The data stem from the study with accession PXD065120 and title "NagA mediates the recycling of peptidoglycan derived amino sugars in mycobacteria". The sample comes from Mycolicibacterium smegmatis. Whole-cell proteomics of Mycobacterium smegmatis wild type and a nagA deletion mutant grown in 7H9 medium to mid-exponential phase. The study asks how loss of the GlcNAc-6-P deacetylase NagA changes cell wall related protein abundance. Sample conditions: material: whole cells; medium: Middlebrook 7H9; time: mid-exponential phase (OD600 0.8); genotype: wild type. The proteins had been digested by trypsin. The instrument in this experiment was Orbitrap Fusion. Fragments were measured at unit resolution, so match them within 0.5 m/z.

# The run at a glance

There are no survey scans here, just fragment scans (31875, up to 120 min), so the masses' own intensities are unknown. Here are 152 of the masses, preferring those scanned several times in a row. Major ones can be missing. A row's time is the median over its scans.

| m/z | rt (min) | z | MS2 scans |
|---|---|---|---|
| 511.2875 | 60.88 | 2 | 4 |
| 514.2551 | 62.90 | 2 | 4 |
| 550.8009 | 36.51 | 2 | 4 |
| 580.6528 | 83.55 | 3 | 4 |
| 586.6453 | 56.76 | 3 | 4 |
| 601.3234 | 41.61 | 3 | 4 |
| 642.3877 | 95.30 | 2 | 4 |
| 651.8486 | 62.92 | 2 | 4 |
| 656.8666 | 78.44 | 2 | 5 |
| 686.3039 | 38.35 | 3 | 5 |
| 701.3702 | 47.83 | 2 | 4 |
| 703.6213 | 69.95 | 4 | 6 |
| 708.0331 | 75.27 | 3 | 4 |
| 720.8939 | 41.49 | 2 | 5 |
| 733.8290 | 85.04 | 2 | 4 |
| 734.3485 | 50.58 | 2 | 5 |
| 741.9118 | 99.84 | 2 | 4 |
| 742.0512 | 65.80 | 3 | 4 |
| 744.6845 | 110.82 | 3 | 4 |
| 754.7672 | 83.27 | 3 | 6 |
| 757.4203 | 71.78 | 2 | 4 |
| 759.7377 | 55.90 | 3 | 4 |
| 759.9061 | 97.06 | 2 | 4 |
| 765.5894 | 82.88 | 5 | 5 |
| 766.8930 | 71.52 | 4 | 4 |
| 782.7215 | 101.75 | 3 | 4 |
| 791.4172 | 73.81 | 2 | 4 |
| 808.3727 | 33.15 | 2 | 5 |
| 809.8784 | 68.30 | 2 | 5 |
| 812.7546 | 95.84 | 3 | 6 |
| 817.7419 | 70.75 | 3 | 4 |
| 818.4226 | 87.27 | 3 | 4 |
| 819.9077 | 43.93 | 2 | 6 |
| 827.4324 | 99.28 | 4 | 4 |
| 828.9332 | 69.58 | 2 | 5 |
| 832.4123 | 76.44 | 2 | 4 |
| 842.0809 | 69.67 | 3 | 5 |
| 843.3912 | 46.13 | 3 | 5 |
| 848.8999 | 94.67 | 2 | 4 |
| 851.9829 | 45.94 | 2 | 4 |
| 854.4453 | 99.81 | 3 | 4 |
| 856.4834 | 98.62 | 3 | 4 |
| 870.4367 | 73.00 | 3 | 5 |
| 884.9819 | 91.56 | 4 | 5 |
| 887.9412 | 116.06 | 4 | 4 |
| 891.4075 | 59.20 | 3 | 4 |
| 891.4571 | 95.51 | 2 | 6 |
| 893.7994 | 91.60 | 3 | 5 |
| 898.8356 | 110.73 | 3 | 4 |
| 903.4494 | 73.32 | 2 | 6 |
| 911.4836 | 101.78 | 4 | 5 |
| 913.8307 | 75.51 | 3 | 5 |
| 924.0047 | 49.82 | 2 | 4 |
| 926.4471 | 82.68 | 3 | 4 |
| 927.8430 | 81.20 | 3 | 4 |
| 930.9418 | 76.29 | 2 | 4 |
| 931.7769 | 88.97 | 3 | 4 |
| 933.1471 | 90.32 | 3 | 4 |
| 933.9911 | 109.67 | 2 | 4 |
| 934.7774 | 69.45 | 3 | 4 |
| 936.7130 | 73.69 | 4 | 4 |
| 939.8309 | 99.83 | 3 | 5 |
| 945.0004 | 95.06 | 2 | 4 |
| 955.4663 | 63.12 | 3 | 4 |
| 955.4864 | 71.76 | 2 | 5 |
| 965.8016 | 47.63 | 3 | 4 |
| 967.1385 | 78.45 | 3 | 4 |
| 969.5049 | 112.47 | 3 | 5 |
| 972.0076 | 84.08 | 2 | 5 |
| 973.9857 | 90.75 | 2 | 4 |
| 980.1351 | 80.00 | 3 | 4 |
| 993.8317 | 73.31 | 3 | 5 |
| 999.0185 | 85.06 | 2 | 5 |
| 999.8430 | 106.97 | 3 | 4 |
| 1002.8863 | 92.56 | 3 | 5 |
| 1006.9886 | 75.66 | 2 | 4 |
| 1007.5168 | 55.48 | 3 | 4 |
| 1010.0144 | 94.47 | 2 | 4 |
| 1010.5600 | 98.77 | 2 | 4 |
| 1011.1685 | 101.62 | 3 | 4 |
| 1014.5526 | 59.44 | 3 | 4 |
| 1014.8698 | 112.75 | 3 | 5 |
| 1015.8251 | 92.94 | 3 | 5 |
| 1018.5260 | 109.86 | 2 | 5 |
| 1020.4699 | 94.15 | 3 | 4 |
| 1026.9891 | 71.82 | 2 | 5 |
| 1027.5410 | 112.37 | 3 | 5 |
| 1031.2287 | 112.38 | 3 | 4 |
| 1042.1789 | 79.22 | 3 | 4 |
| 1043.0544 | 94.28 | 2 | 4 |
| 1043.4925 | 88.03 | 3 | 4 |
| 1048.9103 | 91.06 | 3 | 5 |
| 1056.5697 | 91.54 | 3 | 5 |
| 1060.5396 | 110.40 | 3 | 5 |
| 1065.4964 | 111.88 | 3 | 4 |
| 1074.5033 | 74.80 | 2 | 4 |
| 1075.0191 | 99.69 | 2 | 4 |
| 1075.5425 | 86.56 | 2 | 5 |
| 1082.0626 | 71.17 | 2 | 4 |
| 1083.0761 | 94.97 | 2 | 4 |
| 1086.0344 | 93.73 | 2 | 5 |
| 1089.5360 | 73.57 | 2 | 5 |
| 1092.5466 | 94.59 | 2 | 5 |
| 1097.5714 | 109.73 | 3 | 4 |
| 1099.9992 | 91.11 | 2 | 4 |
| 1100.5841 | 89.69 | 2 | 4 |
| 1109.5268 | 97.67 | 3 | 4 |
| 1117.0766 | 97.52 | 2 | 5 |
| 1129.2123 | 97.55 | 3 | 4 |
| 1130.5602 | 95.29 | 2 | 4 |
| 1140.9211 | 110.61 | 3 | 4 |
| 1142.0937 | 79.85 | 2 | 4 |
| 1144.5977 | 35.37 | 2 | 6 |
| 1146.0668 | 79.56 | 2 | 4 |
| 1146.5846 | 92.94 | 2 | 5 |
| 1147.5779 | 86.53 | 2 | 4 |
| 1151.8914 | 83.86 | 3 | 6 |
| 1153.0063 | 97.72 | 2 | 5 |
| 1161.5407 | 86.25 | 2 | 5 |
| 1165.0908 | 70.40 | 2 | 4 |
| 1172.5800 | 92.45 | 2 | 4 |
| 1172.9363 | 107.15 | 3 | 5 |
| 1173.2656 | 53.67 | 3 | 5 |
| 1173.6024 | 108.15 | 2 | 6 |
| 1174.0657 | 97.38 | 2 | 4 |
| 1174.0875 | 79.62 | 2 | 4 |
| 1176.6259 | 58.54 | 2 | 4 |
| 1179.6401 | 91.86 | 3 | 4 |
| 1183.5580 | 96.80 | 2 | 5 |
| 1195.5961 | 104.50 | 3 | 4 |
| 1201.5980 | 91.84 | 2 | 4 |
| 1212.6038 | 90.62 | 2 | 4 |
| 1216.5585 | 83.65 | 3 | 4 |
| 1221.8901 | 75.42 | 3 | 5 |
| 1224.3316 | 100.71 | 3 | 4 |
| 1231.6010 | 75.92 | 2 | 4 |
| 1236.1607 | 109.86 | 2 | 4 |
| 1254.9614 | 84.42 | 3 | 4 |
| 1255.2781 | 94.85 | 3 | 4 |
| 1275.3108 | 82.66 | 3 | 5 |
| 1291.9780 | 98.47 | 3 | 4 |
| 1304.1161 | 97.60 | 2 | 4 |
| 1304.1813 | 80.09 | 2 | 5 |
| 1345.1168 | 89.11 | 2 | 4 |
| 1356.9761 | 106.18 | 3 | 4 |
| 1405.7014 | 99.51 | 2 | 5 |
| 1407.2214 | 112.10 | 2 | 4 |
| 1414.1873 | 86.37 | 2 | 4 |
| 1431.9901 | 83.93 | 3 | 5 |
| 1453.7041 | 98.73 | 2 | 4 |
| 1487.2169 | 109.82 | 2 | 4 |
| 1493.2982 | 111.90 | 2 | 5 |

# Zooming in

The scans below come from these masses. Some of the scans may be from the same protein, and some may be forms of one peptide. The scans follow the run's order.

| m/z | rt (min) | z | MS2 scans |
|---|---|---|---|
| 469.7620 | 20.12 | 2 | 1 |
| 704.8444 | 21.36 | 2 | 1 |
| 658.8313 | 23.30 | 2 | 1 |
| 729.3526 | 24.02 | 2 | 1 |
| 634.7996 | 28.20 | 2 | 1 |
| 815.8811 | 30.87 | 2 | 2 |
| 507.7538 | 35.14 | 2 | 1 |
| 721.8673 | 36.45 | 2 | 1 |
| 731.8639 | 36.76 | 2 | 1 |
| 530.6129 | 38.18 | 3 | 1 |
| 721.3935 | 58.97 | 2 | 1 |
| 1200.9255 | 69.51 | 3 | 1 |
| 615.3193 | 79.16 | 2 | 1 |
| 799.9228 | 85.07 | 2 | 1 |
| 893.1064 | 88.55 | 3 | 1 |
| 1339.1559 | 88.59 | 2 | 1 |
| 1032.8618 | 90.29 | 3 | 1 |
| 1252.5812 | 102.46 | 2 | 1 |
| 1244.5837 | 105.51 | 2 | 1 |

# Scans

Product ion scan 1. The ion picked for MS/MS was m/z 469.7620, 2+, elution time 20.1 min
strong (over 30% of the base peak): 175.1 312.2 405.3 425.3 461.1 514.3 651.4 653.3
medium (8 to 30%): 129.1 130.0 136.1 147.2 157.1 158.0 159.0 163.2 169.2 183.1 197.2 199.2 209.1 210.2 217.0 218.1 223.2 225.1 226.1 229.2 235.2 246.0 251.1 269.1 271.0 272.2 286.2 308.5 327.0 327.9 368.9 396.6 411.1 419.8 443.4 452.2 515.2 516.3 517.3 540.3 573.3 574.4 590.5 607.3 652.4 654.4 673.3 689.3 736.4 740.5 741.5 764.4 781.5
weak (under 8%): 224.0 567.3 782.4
Marked peaks: {"175.1": "y1", "425.3": "y3", "540.3": "y4", "653.3": "y5", "405.3": "y6^2", "286.2": "b2", "514.3": "b4", "651.4": "b5", "764.4": "b6", "269.1": "b2-NH3", "461.1": "prec-H2O^2", "515.2": "b4+i", "652.4": "b5+i", "654.4": "y5+i"}
Top hit: ERIDHLR (99%)
Source protein: Luciferase-like domain-containing protein (MSMEG_5592, A0R3T9)

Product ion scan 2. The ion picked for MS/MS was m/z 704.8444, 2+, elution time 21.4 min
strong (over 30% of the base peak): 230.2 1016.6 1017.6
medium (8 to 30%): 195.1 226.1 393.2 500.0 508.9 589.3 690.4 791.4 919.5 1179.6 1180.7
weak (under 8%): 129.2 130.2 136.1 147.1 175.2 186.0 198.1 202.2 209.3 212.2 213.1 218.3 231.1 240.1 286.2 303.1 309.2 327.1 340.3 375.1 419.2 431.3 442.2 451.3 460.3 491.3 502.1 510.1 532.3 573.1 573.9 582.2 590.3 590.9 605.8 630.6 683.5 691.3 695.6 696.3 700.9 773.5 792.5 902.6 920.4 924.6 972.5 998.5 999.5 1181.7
Marked peaks: {"175.2": "y1", "303.1": "y2", "431.3": "y3", "532.3": "y4", "589.3": "y5", "690.4": "y6", "791.4": "y7", "919.5": "y8", "1016.6": "y9", "508.9": "y9^2", "1179.6": "y10", "230.2": "b2", "393.2": "b3", "286.2": "y2-NH3", "902.6": "y8-NH3", "998.5": "y9-H2O", "999.5": "y9-NH3", "500.0": "y9-H2O^2", "212.2": "b2-H2O", "202.2": "a2", "136.1": "Y immonium", "920.4": "y8+i", "1017.6": "y9+i", "1180.7": "y10+i"}
Top hit: TQYPQTTGTQQR (99%)
Source protein: Conserved transmembrane ATP-binding protein ABC transporter (MSMEI_1603, I7G4H0)

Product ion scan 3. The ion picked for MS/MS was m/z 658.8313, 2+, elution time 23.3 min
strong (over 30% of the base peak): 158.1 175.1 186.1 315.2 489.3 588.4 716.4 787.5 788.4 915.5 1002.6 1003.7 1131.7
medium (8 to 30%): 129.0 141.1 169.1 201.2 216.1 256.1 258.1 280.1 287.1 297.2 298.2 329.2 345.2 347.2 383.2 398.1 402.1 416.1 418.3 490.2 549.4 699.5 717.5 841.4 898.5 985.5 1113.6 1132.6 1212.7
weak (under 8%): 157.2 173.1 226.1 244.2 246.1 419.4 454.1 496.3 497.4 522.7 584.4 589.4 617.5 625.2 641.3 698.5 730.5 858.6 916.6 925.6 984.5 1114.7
Marked peaks: {"175.1": "y1", "246.1": "y2", "347.2": "y3", "418.3": "y4", "489.3": "y5", "588.4": "y6", "716.4": "y7", "787.5": "y8", "915.5": "y9", "1002.6": "y10", "1131.7": "y11", "186.1": "b2", "315.2": "b3", "402.1": "b4", "157.2": "y1-H2O", "329.2": "y3-H2O", "698.5": "y7-H2O", "699.5": "y7-NH3", "898.5": "y9-NH3", "984.5": "y10-H2O", "985.5": "y10-NH3", "1113.6": "y11-H2O", "169.1": "b2-NH3", "297.2": "b3-H2O", "298.2": "b3-NH3", "158.1": "a2", "287.1": "a3", "419.4": "y4+i", "490.2": "y5+i", "589.4": "y6+i", "717.5": "y7+i", "788.4": "y8+i", "916.6": "y9+i", "1003.7": "y10+i", "1114.7": "y11-H2O+i", "1132.6": "y11+i"}
Top hit: NAESQAQVAATAR (99%)
Source protein: Luciferase-like domain-containing protein (MSMEG_5592, A0R3T9)

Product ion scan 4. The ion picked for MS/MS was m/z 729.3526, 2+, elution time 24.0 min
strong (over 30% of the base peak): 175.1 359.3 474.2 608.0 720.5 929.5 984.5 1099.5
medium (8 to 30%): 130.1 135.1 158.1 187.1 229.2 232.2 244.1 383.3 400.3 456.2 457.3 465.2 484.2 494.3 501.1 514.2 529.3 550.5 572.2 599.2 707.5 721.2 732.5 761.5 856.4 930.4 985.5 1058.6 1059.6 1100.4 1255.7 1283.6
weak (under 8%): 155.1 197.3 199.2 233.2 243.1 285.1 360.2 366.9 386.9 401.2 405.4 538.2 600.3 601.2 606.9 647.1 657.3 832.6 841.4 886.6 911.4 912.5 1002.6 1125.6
Marked peaks: {"175.1": "y1", "359.3": "y3", "474.2": "y4", "761.5": "y7", "832.6": "y8", "929.5": "y9", "465.2": "y9^2", "1058.6": "y10", "608.0": "y11^2", "244.1": "b3", "400.3": "b4", "529.3": "b5", "984.5": "b10", "1099.5": "b11", "550.5": "b11^2", "606.9": "b12^2", "1283.6": "b13", "158.1": "y1-NH3", "229.2": "y2-NH3", "911.4": "y9-H2O", "912.5": "y9-NH3", "383.3": "b4-NH3", "841.4": "a9", "720.5": "prec-H2O^2", "360.2": "y3+i", "401.2": "b4+i", "930.4": "y9+i", "985.5": "b10+i", "1059.6": "y10+i", "1100.4": "b11+i"}
Top hit: GADREPATADDLAR (99%)
Source protein: Amidohydrolase family protein (MSMEG_0883, A0QQU8)

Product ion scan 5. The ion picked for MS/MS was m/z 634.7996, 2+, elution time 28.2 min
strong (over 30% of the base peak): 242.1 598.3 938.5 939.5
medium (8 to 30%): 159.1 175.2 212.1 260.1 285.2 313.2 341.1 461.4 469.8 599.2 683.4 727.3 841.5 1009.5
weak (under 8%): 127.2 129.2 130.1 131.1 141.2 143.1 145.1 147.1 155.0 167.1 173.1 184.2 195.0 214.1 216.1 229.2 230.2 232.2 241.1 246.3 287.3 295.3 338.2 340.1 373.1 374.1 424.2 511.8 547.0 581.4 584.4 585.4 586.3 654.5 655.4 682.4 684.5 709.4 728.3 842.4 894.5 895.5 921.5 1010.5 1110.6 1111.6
Marked peaks: {"175.2": "y1", "338.2": "y2", "598.3": "y4", "727.3": "y5", "841.5": "y6", "938.5": "y7", "469.8": "y7^2", "1009.5": "y8", "1110.6": "y9", "584.4": "y10^2", "159.1": "b2", "260.1": "b3", "581.4": "y4-NH3", "709.4": "y5-H2O", "141.2": "b2-H2O", "242.1": "b3-H2O", "313.2": "b4-H2O", "232.2": "a3", "599.2": "y4+i", "728.3": "y5+i", "842.4": "y6+i", "939.5": "y7+i", "1010.5": "y8+i"}
Top hit: TGTAPNEPYYR (99%)
Source protein: Tetratricopeptide TPR_2 (MSMEI_3492, I7FER1)

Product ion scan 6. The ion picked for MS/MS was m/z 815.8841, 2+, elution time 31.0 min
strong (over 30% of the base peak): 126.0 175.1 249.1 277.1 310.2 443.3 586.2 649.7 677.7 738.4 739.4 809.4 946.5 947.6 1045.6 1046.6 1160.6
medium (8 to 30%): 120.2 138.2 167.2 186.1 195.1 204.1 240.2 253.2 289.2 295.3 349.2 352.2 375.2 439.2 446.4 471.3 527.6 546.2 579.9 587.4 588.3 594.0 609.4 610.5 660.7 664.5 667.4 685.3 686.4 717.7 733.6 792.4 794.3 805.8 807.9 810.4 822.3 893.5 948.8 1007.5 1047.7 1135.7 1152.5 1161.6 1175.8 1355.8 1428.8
Marked peaks: {"175.1": "y1", "375.2": "y3", "446.4": "y4", "609.4": "y5", "738.4": "y6", "809.4": "y7", "946.5": "y8", "1045.6": "y9", "1160.6": "y10", "649.7": "y11^2", "677.7": "y12^2", "277.1": "b2", "471.3": "b4", "586.2": "b5", "685.3": "b6", "822.3": "b7", "893.5": "b8", "792.4": "y7-NH3", "667.4": "b6-H2O", "249.1": "a2", "587.4": "b5+i", "810.4": "y7+i", "947.6": "y8+i", "1046.6": "y9+i", "1161.6": "y10+i"}
Top hit: FEGHDVHAEYASLR (99%)
Source protein: Conserved transmembrane ATP-binding protein ABC transporter (MSMEI_1603, I7G4H0)

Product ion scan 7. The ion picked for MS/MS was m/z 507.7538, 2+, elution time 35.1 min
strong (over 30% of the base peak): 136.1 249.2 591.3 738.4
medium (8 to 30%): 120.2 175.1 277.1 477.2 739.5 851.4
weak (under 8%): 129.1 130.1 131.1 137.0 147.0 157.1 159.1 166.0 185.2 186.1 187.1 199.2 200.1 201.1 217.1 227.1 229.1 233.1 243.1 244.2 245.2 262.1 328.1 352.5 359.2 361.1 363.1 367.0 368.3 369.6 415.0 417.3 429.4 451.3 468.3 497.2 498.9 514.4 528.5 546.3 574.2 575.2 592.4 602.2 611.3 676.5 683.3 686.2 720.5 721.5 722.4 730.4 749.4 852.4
Marked peaks: {"175.1": "y1", "262.1": "y2", "477.2": "y4", "591.3": "y5", "738.4": "y6", "851.4": "y7", "277.1": "b2", "157.1": "y1-H2O", "244.2": "y2-H2O", "574.2": "y5-NH3", "249.2": "a2", "120.2": "F immonium", "575.2": "y5-NH3+i", "592.4": "y5+i", "739.5": "y6+i", "852.4": "y7+i"}
Top hit: YLFNNTSR (99%)
Source protein: Tetratricopeptide TPR_2 (MSMEI_3492, I7FER1)

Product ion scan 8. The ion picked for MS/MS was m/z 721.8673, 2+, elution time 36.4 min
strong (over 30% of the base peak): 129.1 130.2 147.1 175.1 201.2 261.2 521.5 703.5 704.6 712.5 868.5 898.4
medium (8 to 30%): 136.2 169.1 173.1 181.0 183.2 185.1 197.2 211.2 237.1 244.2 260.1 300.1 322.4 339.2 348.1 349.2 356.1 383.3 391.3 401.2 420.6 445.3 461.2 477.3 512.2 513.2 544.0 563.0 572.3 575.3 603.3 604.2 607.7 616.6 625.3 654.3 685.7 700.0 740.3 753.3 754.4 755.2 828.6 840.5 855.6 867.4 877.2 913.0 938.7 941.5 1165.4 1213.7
Marked peaks: {"147.1": "y1", "260.1": "y2", "703.5": "y7", "840.5": "y8", "941.5": "y9", "211.2": "b2", "339.2": "b4", "603.3": "b6", "740.3": "b7", "129.1": "y1-H2O", "401.2": "y4-NH3", "183.2": "a2", "575.3": "a6", "712.5": "prec-H2O^2", "136.2": "Y immonium", "704.6": "y7+i"}
Top hit: (pyro)-QVAGYTHPTSGTIK (99%)
Source protein: Conserved transmembrane ATP-binding protein ABC transporter (MSMEI_1603, I7G4H0)

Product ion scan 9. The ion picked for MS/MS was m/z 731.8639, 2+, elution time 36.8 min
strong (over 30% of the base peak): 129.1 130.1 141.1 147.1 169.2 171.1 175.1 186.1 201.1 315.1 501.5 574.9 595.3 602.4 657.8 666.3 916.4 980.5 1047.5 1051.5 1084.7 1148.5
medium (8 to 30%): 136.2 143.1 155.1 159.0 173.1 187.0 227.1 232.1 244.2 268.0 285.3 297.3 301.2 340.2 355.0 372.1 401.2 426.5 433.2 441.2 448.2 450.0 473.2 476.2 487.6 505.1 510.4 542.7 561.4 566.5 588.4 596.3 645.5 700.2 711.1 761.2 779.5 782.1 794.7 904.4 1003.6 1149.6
Marked peaks: {"147.1": "y1", "595.3": "y5", "666.3": "y6", "779.5": "y7", "980.5": "y9", "1051.5": "y10", "1148.5": "y11", "574.9": "y11^2", "186.1": "b3", "315.1": "b4", "129.1": "y1-H2O", "476.2": "y4-H2O", "1149.6": "y11+i"}
Top hit: GGAEPASNLATSM(ox)LK (99%)
Source protein: Conserved transmembrane ATP-binding protein ABC transporter (MSMEI_1603, I7G4H0)

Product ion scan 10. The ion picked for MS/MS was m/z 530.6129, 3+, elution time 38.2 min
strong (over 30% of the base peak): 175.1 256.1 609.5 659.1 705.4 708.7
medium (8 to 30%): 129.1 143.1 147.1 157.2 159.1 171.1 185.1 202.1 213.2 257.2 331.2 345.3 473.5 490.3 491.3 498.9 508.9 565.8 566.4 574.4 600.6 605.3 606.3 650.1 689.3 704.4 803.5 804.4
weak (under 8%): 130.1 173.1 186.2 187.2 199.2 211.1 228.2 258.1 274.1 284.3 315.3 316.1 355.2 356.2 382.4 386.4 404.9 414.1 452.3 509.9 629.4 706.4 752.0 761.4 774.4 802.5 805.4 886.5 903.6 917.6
Marked peaks: {"331.2": "y2", "903.6": "y8", "452.3": "y8^2", "508.9": "y9^2", "565.8": "y10^2", "609.5": "y11^2", "659.1": "y12^2", "752.0": "y14^2", "274.1": "b3", "574.4": "b6", "774.4": "b8", "629.4": "y5-NH3", "256.1": "b3-H2O", "355.2": "b4-H2O", "147.1": "a2", "345.3": "a4", "157.2": "y1-H2O or b2-H2O", "175.1": "y1 or b2", "708.7": "y13^2 or b14^2"}
Top hit: SSVVSNLSAVEADRR (99%)
Source protein: Tetratricopeptide TPR_2 (MSMEI_3492, I7FER1)

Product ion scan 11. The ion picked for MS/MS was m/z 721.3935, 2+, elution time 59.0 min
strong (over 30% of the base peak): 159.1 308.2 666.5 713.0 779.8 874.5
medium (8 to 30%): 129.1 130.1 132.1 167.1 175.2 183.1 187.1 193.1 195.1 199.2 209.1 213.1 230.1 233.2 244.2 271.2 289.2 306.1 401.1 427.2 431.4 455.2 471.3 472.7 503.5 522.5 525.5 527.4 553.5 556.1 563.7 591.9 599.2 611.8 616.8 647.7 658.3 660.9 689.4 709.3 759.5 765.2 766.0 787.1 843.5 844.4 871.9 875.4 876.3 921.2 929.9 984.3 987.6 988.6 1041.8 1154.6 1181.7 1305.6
Marked peaks: {"175.2": "y1", "658.3": "y5", "874.5": "y7", "987.6": "y8", "1181.7": "y10", "455.2": "b4", "1154.6": "b10", "271.2": "y2-NH3", "233.2": "a2", "427.2": "a4", "875.4": "y7+i"}
Top hit: FLGHLTDEQLLR (99%)
Source protein: Luciferase-like domain-containing protein (MSMEG_5592, A0R3T9)

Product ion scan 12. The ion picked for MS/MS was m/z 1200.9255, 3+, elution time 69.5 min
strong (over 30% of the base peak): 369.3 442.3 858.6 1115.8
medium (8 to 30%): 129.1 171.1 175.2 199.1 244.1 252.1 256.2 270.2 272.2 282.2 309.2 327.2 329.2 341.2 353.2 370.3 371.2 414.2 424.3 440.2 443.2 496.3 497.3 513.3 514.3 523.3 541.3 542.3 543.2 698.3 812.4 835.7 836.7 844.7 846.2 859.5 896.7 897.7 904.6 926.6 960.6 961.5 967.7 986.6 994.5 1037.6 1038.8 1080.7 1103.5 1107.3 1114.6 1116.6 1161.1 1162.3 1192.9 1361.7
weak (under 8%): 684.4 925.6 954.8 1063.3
Marked peaks: {"175.2": "y1", "369.3": "y3", "497.3": "y4", "858.6": "y7", "986.6": "y8", "1114.6": "y9", "199.1": "b2", "442.3": "b5", "541.3": "b6", "1103.5": "b12", "282.2": "b3-H2O", "353.2": "b4-H2O", "424.3": "b5-H2O", "523.3": "b6-H2O", "171.1": "a2", "513.3": "a6", "272.2": "y2 or a3", "443.2": "b5+i", "859.5": "y7+i"}
Top hit: TPTAAVPVAGHTGTSWPTQAPTGGGWQQPYTQPPR (90%)
Source protein: Conserved transmembrane ATP-binding protein ABC transporter (MSMEI_1603, I7G4H0)

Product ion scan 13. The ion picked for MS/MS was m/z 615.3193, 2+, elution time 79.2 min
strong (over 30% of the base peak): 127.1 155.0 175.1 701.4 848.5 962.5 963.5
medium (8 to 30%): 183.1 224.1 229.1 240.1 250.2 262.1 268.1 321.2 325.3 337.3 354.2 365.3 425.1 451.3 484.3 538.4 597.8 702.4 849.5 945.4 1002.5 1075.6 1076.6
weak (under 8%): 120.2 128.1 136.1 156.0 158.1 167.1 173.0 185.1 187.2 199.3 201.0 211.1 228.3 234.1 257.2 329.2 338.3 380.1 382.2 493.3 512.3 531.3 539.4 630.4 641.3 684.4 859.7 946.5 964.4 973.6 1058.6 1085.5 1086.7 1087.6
Marked peaks: {"175.1": "y1", "451.3": "y3", "538.4": "y4", "701.4": "y5", "848.5": "y6", "962.5": "y7", "1075.6": "y8", "155.0": "b2", "268.1": "b3", "382.2": "b4", "158.1": "y1-NH3", "321.2": "y2-NH3", "945.4": "y7-NH3", "250.2": "b3-H2O", "365.3": "b4-NH3", "512.3": "b5-NH3", "127.1": "a2", "240.1": "a3", "354.2": "a4", "120.2": "F immonium", "136.1": "Y immonium", "539.4": "y4+i", "702.4": "y5+i", "849.5": "y6+i", "946.5": "y7-NH3+i", "963.5": "y7+i", "1076.6": "y8+i"}
Top hit: GPLNFYSLYR (99%)
Source protein: Tetratricopeptide TPR_2 (MSMEI_3492, I7FER1)

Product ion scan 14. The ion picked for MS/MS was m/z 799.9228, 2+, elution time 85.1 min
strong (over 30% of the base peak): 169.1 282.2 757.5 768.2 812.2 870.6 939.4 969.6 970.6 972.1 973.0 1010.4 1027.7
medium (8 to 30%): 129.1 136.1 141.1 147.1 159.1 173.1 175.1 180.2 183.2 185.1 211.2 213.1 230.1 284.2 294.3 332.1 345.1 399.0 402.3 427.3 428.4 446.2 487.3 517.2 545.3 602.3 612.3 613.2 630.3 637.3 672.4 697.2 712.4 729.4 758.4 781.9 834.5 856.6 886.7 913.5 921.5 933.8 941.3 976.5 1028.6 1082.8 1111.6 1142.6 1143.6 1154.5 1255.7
Marked peaks: {"175.1": "y1", "446.2": "y4", "545.3": "y5", "757.5": "y7", "870.6": "y8", "969.6": "y9", "1082.8": "y10", "173.1": "b2", "402.3": "b4", "517.2": "b5", "630.3": "b6", "729.4": "b7", "939.4": "b9", "612.3": "b6-H2O", "712.4": "b7-NH3", "921.5": "b9-H2O", "602.3": "a6", "758.4": "y7+i", "970.6": "y9+i"}
Top hit: ATDNDIVIPDVLASR (99%)
Source protein: Conserved transmembrane ATP-binding protein ABC transporter (MSMEI_1603, I7G4H0)

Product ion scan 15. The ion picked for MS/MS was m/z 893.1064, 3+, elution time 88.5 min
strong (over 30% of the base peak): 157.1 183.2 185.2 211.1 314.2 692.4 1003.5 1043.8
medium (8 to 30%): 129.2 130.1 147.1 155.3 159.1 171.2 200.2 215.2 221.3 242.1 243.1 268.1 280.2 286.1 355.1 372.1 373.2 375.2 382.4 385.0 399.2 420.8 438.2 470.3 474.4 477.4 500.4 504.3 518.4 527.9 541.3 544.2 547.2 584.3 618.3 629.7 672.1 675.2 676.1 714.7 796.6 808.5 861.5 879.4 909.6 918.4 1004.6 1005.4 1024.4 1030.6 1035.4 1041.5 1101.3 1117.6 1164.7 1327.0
Marked peaks: {"147.1": "y1", "692.4": "y6", "1041.5": "y9", "1043.8": "y20^2", "1101.3": "y21^2", "185.2": "b2", "314.2": "b3", "477.4": "b4", "129.2": "y1-H2O", "130.1": "y1-NH3", "861.5": "y8-NH3", "157.1": "a2", "286.1": "a3", "159.1": "W immonium"}
Top hit: ALEYDPGLAAAHWGIAYSVGPNYNK (90%)
Source protein: Tetratricopeptide TPR_2 (MSMEI_3492, I7FER1)

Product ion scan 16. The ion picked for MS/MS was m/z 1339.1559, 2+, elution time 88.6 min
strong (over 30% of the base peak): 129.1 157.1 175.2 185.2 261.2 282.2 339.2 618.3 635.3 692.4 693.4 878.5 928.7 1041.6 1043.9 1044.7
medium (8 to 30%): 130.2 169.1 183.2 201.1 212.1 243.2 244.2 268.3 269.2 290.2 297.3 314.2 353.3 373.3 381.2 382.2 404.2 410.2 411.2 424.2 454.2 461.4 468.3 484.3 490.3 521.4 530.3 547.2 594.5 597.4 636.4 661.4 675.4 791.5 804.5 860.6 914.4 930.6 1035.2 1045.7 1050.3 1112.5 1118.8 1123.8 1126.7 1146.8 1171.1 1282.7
Same neutral mass as scan 15, in a different charge state and at about the same time. Recurring here: scan 15's b2, b3, y6, y9 and y20^2.
Marked peaks: {"261.2": "y2", "424.2": "y3", "635.3": "y5", "692.4": "y6", "791.5": "y7", "878.5": "y8", "1041.6": "y9", "1112.5": "y10", "1282.7": "y12", "1043.9": "y20^2", "185.2": "b2", "314.2": "b3", "930.6": "b9", "129.1": "y1-H2O", "243.2": "y2-H2O", "244.2": "y2-NH3", "618.3": "y5-NH3", "675.4": "y6-NH3", "157.1": "a2", "661.4": "a6", "636.4": "y5+i", "693.4": "y6+i"}
Top hit: ALEYDPGLAAAHWGIAYSVGPNYNK (99%)
Source protein: Tetratricopeptide TPR_2 (MSMEI_3492, I7FER1)

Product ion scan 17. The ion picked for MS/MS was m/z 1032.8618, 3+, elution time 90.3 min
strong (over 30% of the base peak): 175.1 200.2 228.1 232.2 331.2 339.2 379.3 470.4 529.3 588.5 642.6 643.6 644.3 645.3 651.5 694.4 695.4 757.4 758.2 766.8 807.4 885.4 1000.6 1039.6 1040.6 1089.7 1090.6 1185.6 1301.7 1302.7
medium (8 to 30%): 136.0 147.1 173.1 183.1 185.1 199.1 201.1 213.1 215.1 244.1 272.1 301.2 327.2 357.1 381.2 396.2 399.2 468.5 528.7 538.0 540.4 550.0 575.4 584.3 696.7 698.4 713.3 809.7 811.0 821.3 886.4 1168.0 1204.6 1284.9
Marked peaks: {"175.1": "y1", "232.2": "y2", "331.2": "y3", "694.4": "y6", "807.4": "y7", "468.5": "y8^2", "1089.7": "y10", "1204.6": "y11", "1301.7": "y12", "651.5": "y12^2", "1284.9": "y24^2", "529.3": "b5", "644.3": "b6", "757.4": "b7", "379.3": "b7^2", "885.4": "b8", "1000.6": "b9", "1185.6": "b11", "215.1": "y2-NH3", "228.1": "a2", "695.4": "y6+i", "886.4": "b8+i", "1090.6": "y10+i", "1302.7": "y12+i"}
Top hit: RVSSVDLQDGQVLNIGNPDGPQLSFEVGR (99%)
Source protein: Conserved transmembrane ATP-binding protein ABC transporter (MSMEI_1603, I7G4H0)

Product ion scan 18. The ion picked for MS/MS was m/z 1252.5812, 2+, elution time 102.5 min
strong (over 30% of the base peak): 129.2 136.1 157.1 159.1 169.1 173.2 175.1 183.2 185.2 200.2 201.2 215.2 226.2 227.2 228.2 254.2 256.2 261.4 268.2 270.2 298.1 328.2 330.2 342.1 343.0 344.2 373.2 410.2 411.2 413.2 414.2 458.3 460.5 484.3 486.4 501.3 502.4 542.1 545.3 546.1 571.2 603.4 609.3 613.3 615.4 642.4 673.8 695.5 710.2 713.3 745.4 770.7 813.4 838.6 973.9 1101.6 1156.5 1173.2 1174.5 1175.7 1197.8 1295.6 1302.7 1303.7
Marked peaks: {"175.1": "y1", "373.2": "y3", "501.3": "y4", "1174.5": "y9", "1303.7": "y10", "185.2": "b2", "256.2": "b3", "484.3": "b5", "713.3": "b7", "228.2": "a3", "157.1": "a2 or y1-H2O", "136.1": "Y immonium", "159.1": "W immonium"}
Top hit: AIALDDNLPYDEPWGWM(ox)QPTR (99%)
Source protein: Tetratricopeptide TPR_2 (MSMEI_3492, I7FER1)

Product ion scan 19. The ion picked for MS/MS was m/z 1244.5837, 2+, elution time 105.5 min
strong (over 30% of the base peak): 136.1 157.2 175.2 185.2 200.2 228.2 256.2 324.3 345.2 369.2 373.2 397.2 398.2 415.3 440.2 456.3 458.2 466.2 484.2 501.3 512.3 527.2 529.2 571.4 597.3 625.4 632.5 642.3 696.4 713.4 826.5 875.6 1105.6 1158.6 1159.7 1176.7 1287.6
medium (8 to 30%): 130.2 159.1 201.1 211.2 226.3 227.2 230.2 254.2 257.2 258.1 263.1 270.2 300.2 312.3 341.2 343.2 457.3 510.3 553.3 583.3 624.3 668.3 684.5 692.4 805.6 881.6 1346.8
Relative to scan 18, this peptide measures about 16.00 Da lighter. Shared peaks include that scan's b2, b3, b5, b7, y1, y3 and y4. Shifted by that mass: that scan's y9 to 1158.6, y10 to 1287.6.
Marked peaks: {"175.2": "y1", "373.2": "y3", "501.3": "y4", "632.5": "y5", "875.6": "y7", "1158.6": "y9", "1287.6": "y10", "185.2": "b2", "256.2": "b3", "369.2": "b4", "484.2": "b5", "713.4": "b7", "826.5": "b8", "258.1": "y2-H2O", "466.2": "b5-H2O", "157.2": "a2", "228.2": "a3", "341.2": "a4", "456.3": "a5", "136.1": "Y immonium", "159.1": "W immonium", "1159.7": "y9+i"}
Top hit: AIALDDNLPYDEPWGWMQPTR (99%)
Source protein: Tetratricopeptide TPR_2 (MSMEI_3492, I7FER1)

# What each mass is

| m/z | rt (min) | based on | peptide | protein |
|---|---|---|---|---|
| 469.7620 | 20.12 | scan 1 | ERIDHLR | Luciferase-like domain-containing protein (A0R3T9) |
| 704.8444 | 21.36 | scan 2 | TQYPQTTGTQQR | Conserved transmembrane ATP-binding protein ABC transporter (I7G4H0) |
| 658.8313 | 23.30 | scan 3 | NAESQAQVAATAR | Luciferase-like domain-containing protein (A0R3T9) |
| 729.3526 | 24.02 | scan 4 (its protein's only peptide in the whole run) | GADREPATADDLAR | Amidohydrolase family protein (A0QQU8) (rests on one peptide) |
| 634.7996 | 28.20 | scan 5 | TGTAPNEPYYR | Tetratricopeptide TPR_2 (I7FER1) |
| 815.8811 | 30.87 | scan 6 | FEGHDVHAEYASLR | Conserved transmembrane ATP-binding protein ABC transporter (I7G4H0) |
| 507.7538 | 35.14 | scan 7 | YLFNNTSR | Tetratricopeptide TPR_2 (I7FER1) |
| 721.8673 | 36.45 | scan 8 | (pyro)-QVAGYTHPTSGTIK | Conserved transmembrane ATP-binding protein ABC transporter (I7G4H0) |
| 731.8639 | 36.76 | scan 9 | GGAEPASNLATSM(ox)LK | Conserved transmembrane ATP-binding protein ABC transporter (I7G4H0) |
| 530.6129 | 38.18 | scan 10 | SSVVSNLSAVEADRR | Tetratricopeptide TPR_2 (I7FER1) |
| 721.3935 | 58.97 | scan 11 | FLGHLTDEQLLR | Luciferase-like domain-containing protein (A0R3T9) |
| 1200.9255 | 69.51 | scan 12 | TPTAAVPVAGHTGTSWPTQAPTGGGWQQPYTQPPR | Conserved transmembrane ATP-binding protein ABC transporter (I7G4H0) |
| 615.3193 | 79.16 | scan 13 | GPLNFYSLYR | Tetratricopeptide TPR_2 (I7FER1) |
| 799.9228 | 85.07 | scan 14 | ATDNDIVIPDVLASR | Conserved transmembrane ATP-binding protein ABC transporter (I7G4H0) |
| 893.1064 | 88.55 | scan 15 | ALEYDPGLAAAHWGIAYSVGPNYNK | Tetratricopeptide TPR_2 (I7FER1) |
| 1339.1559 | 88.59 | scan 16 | ALEYDPGLAAAHWGIAYSVGPNYNK | Tetratricopeptide TPR_2 (I7FER1) |
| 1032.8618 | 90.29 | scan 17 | RVSSVDLQDGQVLNIGNPDGPQLSFEVGR | Conserved transmembrane ATP-binding protein ABC transporter (I7G4H0) |
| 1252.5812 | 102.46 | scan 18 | AIALDDNLPYDEPWGWM(ox)QPTR | Tetratricopeptide TPR_2 (I7FER1) |
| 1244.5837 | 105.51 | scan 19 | AIALDDNLPYDEPWGWMQPTR | Tetratricopeptide TPR_2 (I7FER1) |

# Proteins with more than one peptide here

- Scans 1, 3 and 11: 3 peptides of Luciferase-like domain-containing protein (MSMEG_5592, A0R3T9). These scans cover residues 14-26, 118-124 and 216-227 of its 273 residues.
- Scans 2, 6, 8, 9, 12, 14 and 17: 7 peptides of Conserved transmembrane ATP-binding protein ABC transporter (MSMEI_1603, I7G4H0). These scans cover residues 77-105, 113-159, 234-248, 268-282 and 397-424 of its 902 residues.
- Scans 5, 7, 10, 13, 15, 16, 18 and 19: 6 peptides of Tetratricopeptide TPR_2 (MSMEI_3492, I7FER1). These scans cover residues 18-28, 69-93, 274-288, 294-303, 425-432 and 463-483 of its 577 residues.